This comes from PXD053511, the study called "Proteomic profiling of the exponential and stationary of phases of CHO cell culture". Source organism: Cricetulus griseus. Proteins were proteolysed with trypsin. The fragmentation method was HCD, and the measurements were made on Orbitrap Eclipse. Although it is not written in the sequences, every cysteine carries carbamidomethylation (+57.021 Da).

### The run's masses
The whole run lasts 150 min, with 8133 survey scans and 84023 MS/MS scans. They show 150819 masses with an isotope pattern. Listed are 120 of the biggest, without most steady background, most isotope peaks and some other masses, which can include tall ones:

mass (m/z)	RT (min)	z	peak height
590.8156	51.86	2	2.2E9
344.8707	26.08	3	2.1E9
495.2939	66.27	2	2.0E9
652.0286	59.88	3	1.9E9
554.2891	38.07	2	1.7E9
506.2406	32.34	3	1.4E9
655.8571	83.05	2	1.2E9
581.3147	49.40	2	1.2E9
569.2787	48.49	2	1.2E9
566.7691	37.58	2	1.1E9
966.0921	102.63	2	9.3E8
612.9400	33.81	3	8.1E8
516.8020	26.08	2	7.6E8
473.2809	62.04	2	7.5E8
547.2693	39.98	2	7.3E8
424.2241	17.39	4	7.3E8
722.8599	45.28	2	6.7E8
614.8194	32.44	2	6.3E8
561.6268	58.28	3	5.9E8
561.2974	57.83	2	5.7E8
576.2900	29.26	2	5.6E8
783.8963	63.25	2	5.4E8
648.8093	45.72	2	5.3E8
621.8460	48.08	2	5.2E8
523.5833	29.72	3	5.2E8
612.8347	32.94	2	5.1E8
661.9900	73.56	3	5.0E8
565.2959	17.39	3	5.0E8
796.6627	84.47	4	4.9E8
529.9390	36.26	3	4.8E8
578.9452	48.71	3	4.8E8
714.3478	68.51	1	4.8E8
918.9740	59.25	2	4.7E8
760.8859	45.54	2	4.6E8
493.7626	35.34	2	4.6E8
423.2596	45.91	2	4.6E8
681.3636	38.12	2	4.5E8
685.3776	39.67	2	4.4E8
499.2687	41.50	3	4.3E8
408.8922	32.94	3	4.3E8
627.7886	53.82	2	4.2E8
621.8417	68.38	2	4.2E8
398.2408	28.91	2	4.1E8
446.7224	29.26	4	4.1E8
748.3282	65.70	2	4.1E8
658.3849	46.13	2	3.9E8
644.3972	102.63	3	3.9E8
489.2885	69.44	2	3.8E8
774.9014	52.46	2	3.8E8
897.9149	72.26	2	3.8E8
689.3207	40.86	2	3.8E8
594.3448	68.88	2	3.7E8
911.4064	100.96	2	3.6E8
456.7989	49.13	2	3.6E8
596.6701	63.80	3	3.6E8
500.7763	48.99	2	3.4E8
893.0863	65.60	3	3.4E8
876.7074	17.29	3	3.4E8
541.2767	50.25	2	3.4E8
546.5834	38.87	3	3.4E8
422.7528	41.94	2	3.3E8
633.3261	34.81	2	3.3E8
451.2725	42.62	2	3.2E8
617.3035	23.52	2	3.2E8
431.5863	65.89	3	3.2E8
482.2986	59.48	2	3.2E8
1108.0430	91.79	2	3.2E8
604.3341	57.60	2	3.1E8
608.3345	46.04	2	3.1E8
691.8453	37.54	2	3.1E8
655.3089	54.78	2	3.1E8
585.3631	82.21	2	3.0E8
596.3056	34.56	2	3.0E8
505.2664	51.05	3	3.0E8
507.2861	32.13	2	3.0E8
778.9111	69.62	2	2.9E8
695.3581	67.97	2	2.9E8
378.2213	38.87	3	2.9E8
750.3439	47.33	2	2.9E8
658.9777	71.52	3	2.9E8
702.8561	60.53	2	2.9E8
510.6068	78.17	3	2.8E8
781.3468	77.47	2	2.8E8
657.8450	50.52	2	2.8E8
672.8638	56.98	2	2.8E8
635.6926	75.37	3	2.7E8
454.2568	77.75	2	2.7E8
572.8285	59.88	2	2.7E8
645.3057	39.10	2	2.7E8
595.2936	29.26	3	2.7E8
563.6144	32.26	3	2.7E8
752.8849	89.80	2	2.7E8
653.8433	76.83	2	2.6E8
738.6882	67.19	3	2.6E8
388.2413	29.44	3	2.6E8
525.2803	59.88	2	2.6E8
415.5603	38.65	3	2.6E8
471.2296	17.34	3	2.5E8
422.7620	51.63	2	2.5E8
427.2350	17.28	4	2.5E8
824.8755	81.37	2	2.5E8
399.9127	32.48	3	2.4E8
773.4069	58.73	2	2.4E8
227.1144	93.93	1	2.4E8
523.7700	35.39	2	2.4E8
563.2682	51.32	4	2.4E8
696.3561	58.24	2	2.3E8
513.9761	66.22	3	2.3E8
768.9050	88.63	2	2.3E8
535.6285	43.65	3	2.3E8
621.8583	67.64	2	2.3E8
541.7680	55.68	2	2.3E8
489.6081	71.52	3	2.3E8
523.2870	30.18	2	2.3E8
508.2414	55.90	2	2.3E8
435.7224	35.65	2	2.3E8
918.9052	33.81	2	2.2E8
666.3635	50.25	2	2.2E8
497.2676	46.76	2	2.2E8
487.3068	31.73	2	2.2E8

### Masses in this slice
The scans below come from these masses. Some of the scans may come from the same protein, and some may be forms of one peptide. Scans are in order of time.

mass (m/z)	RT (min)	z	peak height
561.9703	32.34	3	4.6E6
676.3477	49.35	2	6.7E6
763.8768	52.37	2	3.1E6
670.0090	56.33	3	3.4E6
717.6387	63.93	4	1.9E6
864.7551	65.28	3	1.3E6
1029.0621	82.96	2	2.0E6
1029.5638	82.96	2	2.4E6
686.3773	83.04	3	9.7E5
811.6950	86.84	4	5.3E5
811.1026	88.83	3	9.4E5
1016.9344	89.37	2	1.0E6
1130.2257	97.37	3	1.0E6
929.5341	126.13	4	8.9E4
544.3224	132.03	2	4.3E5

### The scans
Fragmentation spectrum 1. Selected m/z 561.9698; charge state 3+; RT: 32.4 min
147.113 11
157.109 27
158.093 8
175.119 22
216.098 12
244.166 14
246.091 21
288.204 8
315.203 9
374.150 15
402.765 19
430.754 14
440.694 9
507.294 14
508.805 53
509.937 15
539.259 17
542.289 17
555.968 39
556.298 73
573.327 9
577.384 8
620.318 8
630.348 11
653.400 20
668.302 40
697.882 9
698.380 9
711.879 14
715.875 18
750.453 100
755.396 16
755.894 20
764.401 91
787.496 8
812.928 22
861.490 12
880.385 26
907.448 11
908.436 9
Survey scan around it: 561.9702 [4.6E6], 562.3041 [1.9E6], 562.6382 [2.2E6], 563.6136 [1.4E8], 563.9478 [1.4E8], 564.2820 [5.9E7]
Ions assigned:
  157.11 y1-H2O
  158.09 y1-NH3
  175.12 y1
  402.77 b7 2+
  440.69 y8 2+
  508.81 b9 2+
  509.94 y14 3+
  539.26 y5
  555.97 parent-H2O 3+
  556.30 parent-NH3 3+
  573.33 b10 2+
  577.38 b5
  630.35 b12 2+
  668.30 y6
  711.88 b13 2+
  715.88 y13 2+
  755.40 b14 2+
  755.89 y14-NH3 2+
  764.40 y14 2+
  787.50 b7-NH3
  880.39 y8
Peptide: RPPLLARPDEGGYSR, probability 99%
Protein: Periphilin-1 isoform X10 (Pphln1, A0A9J7F9B7)

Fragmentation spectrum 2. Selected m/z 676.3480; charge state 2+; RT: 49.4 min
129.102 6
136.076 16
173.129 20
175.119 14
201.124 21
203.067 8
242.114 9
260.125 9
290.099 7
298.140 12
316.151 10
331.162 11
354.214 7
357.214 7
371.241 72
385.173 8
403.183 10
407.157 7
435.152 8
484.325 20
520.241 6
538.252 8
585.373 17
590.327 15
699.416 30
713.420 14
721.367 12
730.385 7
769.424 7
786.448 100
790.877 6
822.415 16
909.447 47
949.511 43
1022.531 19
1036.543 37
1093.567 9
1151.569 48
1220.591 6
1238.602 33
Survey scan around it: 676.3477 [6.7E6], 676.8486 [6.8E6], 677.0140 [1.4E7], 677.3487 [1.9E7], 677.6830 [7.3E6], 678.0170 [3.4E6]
Ions assigned:
  136.08 imm(Y)
  173.13 a2
  175.12 y1
  201.12 b2
  203.07 int(SD)
  290.10 int(SDS)
  298.14 b3-H2O
  316.15 b3
  354.21 y3-NH3
  371.24 y3
  385.17 b4-H2O
  403.18 b4
  484.33 y4
  585.37 y5
  699.42 y6
  769.42 y7-NH3
  786.45 y7
  949.51 y8
  1036.54 y9
  1151.57 y10
  1220.59 y11-H2O
  1238.60 y11
Peptide: LSDSYSNTLPVR, probability 99%
Protein: BAR/IMD domain-containing adapter protein 2 (BAIAP2, Q60437)
Probable co-eluting peptide: TSAALSTMGSAISR [z=2] - b3 260.13, b4 331.16, y6 590.33, y7 721.37, y8 822.42, y9 909.45, y10 1022.53, y11 1093.57

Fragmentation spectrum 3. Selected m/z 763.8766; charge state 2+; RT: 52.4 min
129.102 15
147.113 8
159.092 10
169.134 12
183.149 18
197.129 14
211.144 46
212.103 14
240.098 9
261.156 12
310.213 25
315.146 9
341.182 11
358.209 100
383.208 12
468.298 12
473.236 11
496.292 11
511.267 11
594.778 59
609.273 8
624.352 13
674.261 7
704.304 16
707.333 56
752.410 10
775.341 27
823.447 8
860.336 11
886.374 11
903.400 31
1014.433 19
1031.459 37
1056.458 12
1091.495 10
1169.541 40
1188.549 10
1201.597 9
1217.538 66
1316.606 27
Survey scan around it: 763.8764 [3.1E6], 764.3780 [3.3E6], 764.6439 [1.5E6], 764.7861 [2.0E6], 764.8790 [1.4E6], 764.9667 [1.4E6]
Ions assigned:
  129.10 y1-H2O
  147.11 y1
  159.09 imm(W)
  169.13 int(PV-CO)
  183.15 a2
  197.13 int(PV)
  211.14 b2
  212.10 int(PN)
  261.16 y2
  310.21 b3
  315.15 int(WQ)
  341.18 y3-NH3
  358.21 y3
  383.21 int(PVW)
  468.30 a4
  473.24 y4
  496.29 b4
  511.27 int(PVWQ)
  609.27 y10 2+
  624.35 b5
  704.30 y6
  707.33 y12 2+
  752.41 b6
  775.34 y7
  823.45 b7
  886.37 y8-NH3
  903.40 y8
  1014.43 y9-NH3
  1031.46 y9
  1169.54 b10
  1217.54 y10
  1316.61 y11
Peptide: LPVWQQACADPNK, probability 99%
Protein: BAR/IMD domain-containing adapter protein 2 (BAIAP2, Q60437)

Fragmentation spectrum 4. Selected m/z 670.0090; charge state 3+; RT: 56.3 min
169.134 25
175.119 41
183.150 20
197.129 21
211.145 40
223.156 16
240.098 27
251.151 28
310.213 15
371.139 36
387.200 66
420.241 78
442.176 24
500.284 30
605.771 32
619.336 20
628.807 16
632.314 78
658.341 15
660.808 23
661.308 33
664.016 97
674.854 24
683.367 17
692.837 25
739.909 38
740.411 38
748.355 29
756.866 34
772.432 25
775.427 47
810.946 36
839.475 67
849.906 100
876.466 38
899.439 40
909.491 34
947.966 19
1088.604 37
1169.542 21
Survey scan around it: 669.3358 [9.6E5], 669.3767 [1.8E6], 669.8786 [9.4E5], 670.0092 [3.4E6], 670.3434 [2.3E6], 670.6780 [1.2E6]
Against scan 3, the neutral mass is about 481.27 Da heavier. Recurring here: scan 3's b2, b3 and b10. Moved by the same mass, divided by the ion's charge: that scan's y3 to 839.48 (y7 here), y10 2+ to 849.91 (y14 2+ here), y12 2+ to 947.97 (y16 2+ here).
Ions assigned:
  169.13 int(PV-CO)
  175.12 y1
  183.15 a2
  197.13 int(PV)
  211.15 b2
  310.21 b3
  387.20 y3
  420.24 y7 2+
  500.28 y4
  628.81 y11 2+
  632.31 y16 3+
  692.84 y12 2+
  748.36 y13-NH3 2+
  756.87 y13 2+
  839.48 y7
  849.91 y14 2+
  899.44 y15 2+
  947.97 y16 2+
  1169.54 b10
Peptide: LPVWQQACADPNKIPDR, probability 99%
Protein: BAR/IMD domain-containing adapter protein 2 (BAIAP2, Q60437)

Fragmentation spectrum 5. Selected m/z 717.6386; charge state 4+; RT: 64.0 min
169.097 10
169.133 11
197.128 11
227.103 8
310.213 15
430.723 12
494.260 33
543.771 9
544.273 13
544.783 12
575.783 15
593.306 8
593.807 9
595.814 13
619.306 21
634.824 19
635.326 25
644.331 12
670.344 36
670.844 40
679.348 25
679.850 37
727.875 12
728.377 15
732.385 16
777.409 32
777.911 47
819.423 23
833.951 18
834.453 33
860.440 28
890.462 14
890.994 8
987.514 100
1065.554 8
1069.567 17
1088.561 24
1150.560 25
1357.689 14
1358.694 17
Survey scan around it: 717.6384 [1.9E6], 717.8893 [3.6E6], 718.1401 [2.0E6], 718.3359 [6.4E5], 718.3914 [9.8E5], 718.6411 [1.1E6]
Ions assigned:
  169.10 b2-H2O
  169.13 int(PV-CO)
  197.13 int(PV)
  227.10 int(PE)
  310.21 int(PVL)
  430.72 b8 2+
  494.26 y10 2+
  543.77 b10 2+
  544.78 y11 2+
  593.31 b11 2+
  593.81 b11 2+ iso1
  619.31 y6
  634.82 b12-H2O 2+
  635.33 b12-H2O 2+ iso1
  670.34 b13-H2O 2+
  670.84 b13-H2O 2+ iso1
  679.35 b13 2+
  679.85 b13 2+ iso1
  727.88 b14 2+
  728.38 b14 2+ iso1
  732.39 b7
  777.41 b15 2+
  777.91 b15 2+ iso1
  819.42 y8
  833.95 b16 2+
  834.45 b16 2+ iso1
  860.44 b8
  890.46 y9
  987.51 y10
  1088.56 y11
  1357.69 b13
  1358.69 b13 iso1
Peptide: SVAHHTVQPEVTAPVLITPASIAQSGEK, probability 90%
Protein: 5'-(N(7)-methylguanosine 5'-triphospho)-[mRNA] hydrolase (A0A8C2MZY5)

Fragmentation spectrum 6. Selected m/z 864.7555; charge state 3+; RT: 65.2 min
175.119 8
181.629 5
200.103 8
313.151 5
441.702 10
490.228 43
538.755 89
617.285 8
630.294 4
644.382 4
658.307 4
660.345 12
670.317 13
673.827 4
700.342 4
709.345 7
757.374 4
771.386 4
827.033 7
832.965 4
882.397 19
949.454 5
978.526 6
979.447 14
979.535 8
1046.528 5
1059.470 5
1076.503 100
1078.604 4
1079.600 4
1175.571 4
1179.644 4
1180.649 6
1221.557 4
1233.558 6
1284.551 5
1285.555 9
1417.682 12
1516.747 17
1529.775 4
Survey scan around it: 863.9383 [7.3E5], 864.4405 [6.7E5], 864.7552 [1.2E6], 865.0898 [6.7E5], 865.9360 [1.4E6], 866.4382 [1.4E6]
Ions assigned:
  175.12 y1
  441.70 y8 2+
  490.23 y9 2+
  538.76 y10 2+
  617.29 b12 2+
  670.32 y6
  673.83 b13 2+
  700.34 b14-H2O 2+
  709.35 b14 2+
  882.40 y8
  979.45 y9
  1059.47 y10-NH3
  1076.50 y10
  1175.57 y11
  1233.56 b12
  1417.68 b14
  1516.75 b15
Peptide: SSSTGNLLDKDDLAVPPPDYGTSSR, probability 90%
Protein: BAR/IMD domain-containing adapter protein 2 (BAIAP2, Q60437)

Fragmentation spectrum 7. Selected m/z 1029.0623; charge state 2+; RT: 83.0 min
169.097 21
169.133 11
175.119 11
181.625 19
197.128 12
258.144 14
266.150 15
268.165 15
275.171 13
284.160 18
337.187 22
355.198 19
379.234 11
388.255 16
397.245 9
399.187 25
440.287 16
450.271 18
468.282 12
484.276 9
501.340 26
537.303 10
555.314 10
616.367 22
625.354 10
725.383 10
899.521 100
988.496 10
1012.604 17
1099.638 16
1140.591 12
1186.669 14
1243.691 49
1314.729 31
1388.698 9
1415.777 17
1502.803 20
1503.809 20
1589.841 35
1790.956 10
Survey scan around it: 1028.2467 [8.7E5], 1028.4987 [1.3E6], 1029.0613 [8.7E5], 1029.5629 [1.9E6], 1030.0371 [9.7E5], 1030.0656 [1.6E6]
Ions assigned:
  169.10 b2
  169.13 int(PV-CO)
  197.13 int(PV)
  258.14 y2-NH3
  266.15 int(PVS-H2O)
  268.17 b3
  275.17 y2
  284.16 int(PVS)
  337.19 b4-H2O
  355.20 b4
  388.26 y3
  397.25 int(PVSL)
  399.19 int(PSVD)
  440.29 a5
  450.27 b5-H2O
  468.28 b5
  484.28 int(PVSLS)
  501.34 y4
  537.30 b6-H2O
  555.31 b6
  616.37 y5
  625.35 int(PSVDLL)
  725.38 b8-H2O
  899.52 y8
  1012.60 y9
  1099.64 y10
  1140.59 b13-H2O
  1186.67 y11
  1243.69 y12
  1314.73 y13
  1415.78 y14
  1502.80 y15
  1503.81 y15 iso1
  1589.84 y16
Peptide: APVSLSSTAGSSLPSVDLLQK, probability 99%
Protein: 5'-(N(7)-methylguanosine 5'-triphospho)-[mRNA] hydrolase (A0A8C2MZY5)

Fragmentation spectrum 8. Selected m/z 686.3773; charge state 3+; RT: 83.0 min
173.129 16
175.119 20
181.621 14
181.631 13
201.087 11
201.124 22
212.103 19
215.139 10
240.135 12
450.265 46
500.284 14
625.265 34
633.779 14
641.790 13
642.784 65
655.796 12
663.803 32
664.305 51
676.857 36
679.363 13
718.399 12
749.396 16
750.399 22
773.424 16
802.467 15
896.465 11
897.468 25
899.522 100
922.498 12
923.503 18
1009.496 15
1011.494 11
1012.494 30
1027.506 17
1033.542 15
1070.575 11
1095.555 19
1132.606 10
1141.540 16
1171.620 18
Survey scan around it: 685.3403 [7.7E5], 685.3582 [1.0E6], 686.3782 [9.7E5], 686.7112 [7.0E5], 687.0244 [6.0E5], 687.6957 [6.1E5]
Ions assigned:
  450.27 y8 2+
  802.47 y7
  899.52 y8
  1027.51 b12-H2O
Peptide: APVSLSSTAGSSLPSVDLLQK, probability 60%
Protein: 5'-(N(7)-methylguanosine 5'-triphospho)-[mRNA] hydrolase (A0A8C2MZY5), if the peptide is right

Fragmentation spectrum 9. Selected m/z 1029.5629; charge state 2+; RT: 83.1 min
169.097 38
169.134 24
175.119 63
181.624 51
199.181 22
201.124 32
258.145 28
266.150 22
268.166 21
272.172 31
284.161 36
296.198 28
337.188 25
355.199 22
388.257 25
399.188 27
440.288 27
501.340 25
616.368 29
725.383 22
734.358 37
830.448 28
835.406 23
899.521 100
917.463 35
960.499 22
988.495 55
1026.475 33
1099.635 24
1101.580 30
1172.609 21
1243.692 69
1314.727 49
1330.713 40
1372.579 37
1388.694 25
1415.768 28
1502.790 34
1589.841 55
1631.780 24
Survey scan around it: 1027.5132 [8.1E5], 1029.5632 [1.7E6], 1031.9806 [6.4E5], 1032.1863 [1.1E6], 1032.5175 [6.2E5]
Ions assigned:
  169.10 b2
  201.12 int(SL)
  258.15 y2-NH3
  266.15 int(PVS-H2O)
  268.17 b3
  284.16 int(PVS)
  337.19 b4-H2O
  355.20 b4
  388.26 y3
  399.19 int(PSVD)
  501.34 y4
  616.37 y5
  725.38 b8-H2O
  899.52 y8
  1099.64 y10
  1243.69 y12
  1314.73 y13
  1415.77 y14
  1589.84 y16
Peptide: APVSLSSTAGSSLPSVDLLQK via the M+1 peak, probability 99%
Protein: 5'-(N(7)-methylguanosine 5'-triphospho)-[mRNA] hydrolase (A0A8C2MZY5)

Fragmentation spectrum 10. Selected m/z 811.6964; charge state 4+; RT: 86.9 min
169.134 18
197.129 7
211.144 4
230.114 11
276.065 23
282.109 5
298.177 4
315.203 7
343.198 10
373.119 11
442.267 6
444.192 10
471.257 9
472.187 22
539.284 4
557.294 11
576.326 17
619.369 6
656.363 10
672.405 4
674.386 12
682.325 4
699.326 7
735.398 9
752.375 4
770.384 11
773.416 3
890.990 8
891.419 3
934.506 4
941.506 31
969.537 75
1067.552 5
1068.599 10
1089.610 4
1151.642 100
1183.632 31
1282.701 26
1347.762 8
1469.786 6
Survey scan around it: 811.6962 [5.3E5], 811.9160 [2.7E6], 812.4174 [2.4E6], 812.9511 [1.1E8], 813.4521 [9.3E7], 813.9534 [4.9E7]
Ions assigned:
  619.37 y5
  735.40 y14 2+
  752.38 b7-H2O
  770.38 b7
  890.99 y17 2+
  934.51 y18 2+
  1067.55 b10
  1469.79 y14
Peptide: HAPSYTIPLSPVLSPTLPAEGPATQVPHLPR, probability 60%
Protein: 5'-(N(7)-methylguanosine 5'-triphospho)-[mRNA] hydrolase (A0A8C2MZY5), if the peptide is right
Probable co-eluting peptide: DCPVPLPGDGDLLVR [z=2] - b2 276.07, b3 373.12, b4 472.19, y6 672.41, b6 682.33, y9 941.51, y11 1151.64, y13 1347.76

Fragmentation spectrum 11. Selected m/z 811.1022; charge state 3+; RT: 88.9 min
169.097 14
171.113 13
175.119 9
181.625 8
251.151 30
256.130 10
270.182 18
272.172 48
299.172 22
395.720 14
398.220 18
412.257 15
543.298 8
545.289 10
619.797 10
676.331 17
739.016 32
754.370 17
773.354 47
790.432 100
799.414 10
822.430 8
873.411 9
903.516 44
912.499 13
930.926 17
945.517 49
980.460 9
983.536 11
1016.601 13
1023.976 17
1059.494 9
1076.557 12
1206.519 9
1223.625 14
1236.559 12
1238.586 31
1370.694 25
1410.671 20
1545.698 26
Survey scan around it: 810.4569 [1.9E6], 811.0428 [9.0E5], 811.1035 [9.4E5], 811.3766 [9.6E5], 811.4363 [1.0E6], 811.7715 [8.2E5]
Ions assigned:
  171.11 b2
  299.17 b3
  395.72 y8 2+
  412.26 b4
  543.30 b5
  790.43 y8
  799.41 b7
  903.52 y9
  912.50 b8
  983.54 b9
  1016.60 y10
Peptide: AVQLMQQIASSNGSILPSTLSASK, probability 90%
Protein: BAR/IMD domain-containing adapter protein 2 (BAIAP2, Q60437)

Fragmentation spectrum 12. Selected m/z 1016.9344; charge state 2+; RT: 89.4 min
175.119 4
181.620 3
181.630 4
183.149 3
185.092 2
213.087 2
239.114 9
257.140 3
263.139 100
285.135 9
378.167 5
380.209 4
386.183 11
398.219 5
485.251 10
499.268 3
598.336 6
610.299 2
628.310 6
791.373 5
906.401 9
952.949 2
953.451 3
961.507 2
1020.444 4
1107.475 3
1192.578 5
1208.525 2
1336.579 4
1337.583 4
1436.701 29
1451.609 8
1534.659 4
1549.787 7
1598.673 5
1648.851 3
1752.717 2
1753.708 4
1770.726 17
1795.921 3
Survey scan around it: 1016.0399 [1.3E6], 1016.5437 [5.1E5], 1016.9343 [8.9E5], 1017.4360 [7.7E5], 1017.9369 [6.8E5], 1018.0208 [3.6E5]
Ions assigned:
  185.09 int(DP-CO)
  213.09 int(DP)
  257.14 a2
  263.14 y2
  285.14 b2
  378.17 y3
  380.21 b3-H2O
  398.22 b3
  499.27 b4
  610.30 b5-H2O
  628.31 b5
  791.37 b6
  906.40 b7
  1020.44 b8
  1107.48 b9
  1208.53 b10
  1336.58 b11
  1337.58 b11 iso1
  1451.61 b12
  1598.67 b13
  1752.72 b15-H2O
  1753.71 b15-NH3
  1770.73 b15
Peptide: HFITEYDNSTQDFGDPF, probability 99%
Protein: Periphilin-1 isoform X10 (Pphln1, A0A9J7F9B7)

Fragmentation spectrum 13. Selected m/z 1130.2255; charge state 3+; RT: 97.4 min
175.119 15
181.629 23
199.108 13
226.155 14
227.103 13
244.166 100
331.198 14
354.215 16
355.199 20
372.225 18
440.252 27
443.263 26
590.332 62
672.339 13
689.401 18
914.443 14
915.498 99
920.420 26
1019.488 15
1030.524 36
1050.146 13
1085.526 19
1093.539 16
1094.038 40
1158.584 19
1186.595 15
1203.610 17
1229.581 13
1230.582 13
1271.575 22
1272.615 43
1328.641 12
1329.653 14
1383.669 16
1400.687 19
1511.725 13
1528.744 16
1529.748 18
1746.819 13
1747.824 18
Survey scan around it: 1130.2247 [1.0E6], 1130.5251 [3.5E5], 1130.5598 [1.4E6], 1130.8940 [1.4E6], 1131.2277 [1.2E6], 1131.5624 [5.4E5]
Ions assigned:
  199.11 int(PT)
  226.16 y2-H2O
  227.10 int(PE)
  244.17 y2
  354.22 y3-H2O
  355.20 y3-NH3
  372.23 y3
  440.25 int(PTLQ)
  443.26 y4
  590.33 y5
  672.34 int(PEVFAQ)
  689.40 y6
  915.50 y8
  920.42 b10
  1019.49 b11
  1030.52 y9
  1093.54 y19 2+
  1094.04 y19 2+ iso1
  1158.58 y10
  1203.61 b13
  1400.69 y12
  1511.73 y13-NH3
  1528.74 y13
  1529.75 y13 iso1
  1746.82 y15
  1747.82 y15 iso1
Peptide: AASSASLSNMVLAPTLQSMQQNQDPEVFAQPK, probability 90%
Protein: 5'-(N(7)-methylguanosine 5'-triphospho)-[mRNA] hydrolase (A0A8C2MZY5)

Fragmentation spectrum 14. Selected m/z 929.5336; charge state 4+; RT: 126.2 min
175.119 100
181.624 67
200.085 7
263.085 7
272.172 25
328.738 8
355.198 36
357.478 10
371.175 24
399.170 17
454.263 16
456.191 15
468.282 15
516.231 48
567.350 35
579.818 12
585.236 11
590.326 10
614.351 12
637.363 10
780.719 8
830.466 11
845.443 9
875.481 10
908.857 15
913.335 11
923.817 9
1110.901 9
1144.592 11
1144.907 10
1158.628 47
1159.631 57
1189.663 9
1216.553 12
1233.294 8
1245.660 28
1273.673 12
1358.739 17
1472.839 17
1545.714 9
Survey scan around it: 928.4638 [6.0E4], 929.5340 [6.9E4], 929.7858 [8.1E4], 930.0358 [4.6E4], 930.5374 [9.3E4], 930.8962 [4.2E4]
Ions assigned:
  175.12 y1
  272.17 y2
  355.20 int(PSAV)
  468.28 b5
  567.35 b6
  579.82 y10 2+
  875.48 y7
  1158.63 y10
  1159.63 y10 iso1
  1245.66 y11
  1358.74 y12
Peptide: VLPSAVPIAGPPLVTATTTAVSSILLSPSVFQQTVPR, probability 60%
Protein: 5'-(N(7)-methylguanosine 5'-triphospho)-[mRNA] hydrolase (A0A8C2MZY5), if the peptide is right

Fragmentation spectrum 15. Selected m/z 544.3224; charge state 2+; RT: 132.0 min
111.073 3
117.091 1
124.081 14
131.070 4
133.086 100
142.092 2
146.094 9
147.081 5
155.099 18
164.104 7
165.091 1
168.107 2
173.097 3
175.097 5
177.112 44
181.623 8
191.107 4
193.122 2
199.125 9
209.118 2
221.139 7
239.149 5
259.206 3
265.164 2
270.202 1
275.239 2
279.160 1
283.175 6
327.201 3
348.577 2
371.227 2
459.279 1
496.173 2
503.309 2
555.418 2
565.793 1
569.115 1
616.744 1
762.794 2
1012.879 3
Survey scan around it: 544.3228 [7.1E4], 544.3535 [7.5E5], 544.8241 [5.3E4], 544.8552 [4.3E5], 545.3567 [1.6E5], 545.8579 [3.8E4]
Ions assigned: none made
Peptide: unidentified

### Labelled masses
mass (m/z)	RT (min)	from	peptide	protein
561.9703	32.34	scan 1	RPPLLARPDEGGYSR	Pphln1
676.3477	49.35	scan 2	LSDSYSNTLPVR	BAIAP2
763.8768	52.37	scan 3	LPVWQQACADPNK	BAIAP2
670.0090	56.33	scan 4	LPVWQQACADPNKIPDR	BAIAP2
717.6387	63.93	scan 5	SVAHHTVQPEVTAPVLITPASIAQSGEK	5'-(N(7)-methylguanosine 5'-triphospho)-[mRNA] hydrolase (A0A8C2MZY5)
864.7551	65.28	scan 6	SSSTGNLLDKDDLAVPPPDYGTSSR	BAIAP2
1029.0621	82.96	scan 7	APVSLSSTAGSSLPSVDLLQK	5'-(N(7)-methylguanosine 5'-triphospho)-[mRNA] hydrolase (A0A8C2MZY5)
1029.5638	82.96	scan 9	APVSLSSTAGSSLPSVDLLQK via the M+1 peak	5'-(N(7)-methylguanosine 5'-triphospho)-[mRNA] hydrolase (A0A8C2MZY5)
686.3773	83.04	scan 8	APVSLSSTAGSSLPSVDLLQK (uncertain)	5'-(N(7)-methylguanosine 5'-triphospho)-[mRNA] hydrolase (A0A8C2MZY5), if the peptide is right
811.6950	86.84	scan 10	HAPSYTIPLSPVLSPTLPAEGPATQVPHLPR (uncertain)	5'-(N(7)-methylguanosine 5'-triphospho)-[mRNA] hydrolase (A0A8C2MZY5), if the peptide is right
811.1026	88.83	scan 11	AVQLMQQIASSNGSILPSTLSASK	BAIAP2
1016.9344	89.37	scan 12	HFITEYDNSTQDFGDPF	Pphln1
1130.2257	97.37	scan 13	AASSASLSNMVLAPTLQSMQQNQDPEVFAQPK	5'-(N(7)-methylguanosine 5'-triphospho)-[mRNA] hydrolase (A0A8C2MZY5)
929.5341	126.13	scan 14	VLPSAVPIAGPPLVTATTTAVSSILLSPSVFQQTVPR (uncertain)	5'-(N(7)-methylguanosine 5'-triphospho)-[mRNA] hydrolase (A0A8C2MZY5), if the peptide is right
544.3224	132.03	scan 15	unknown	-

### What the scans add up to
- Scans 1 and 12: 2 peptides of Periphilin-1 isoform X10 (Pphln1, A0A9J7F9B7). These scans cover residues 71-85 and 385-401 of its 401 residues.
- Scans 2, 3, 4, 6 and 11: 5 peptides of BAR/IMD domain-containing adapter protein 2 (BAIAP2, Q60437). These scans cover residues 223-263, 334-345 and 453-477 of its 521 residues.
- Scans 5, 7, 9 and 13: 3 peptides of 5'-(N(7)-methylguanosine 5'-triphospho)-[mRNA] hydrolase (A0A8C2MZY5). These scans cover residues 298-325, 396-416 and 465-496 of its 602 residues. Scans 8, 10 and 14 may belong here too.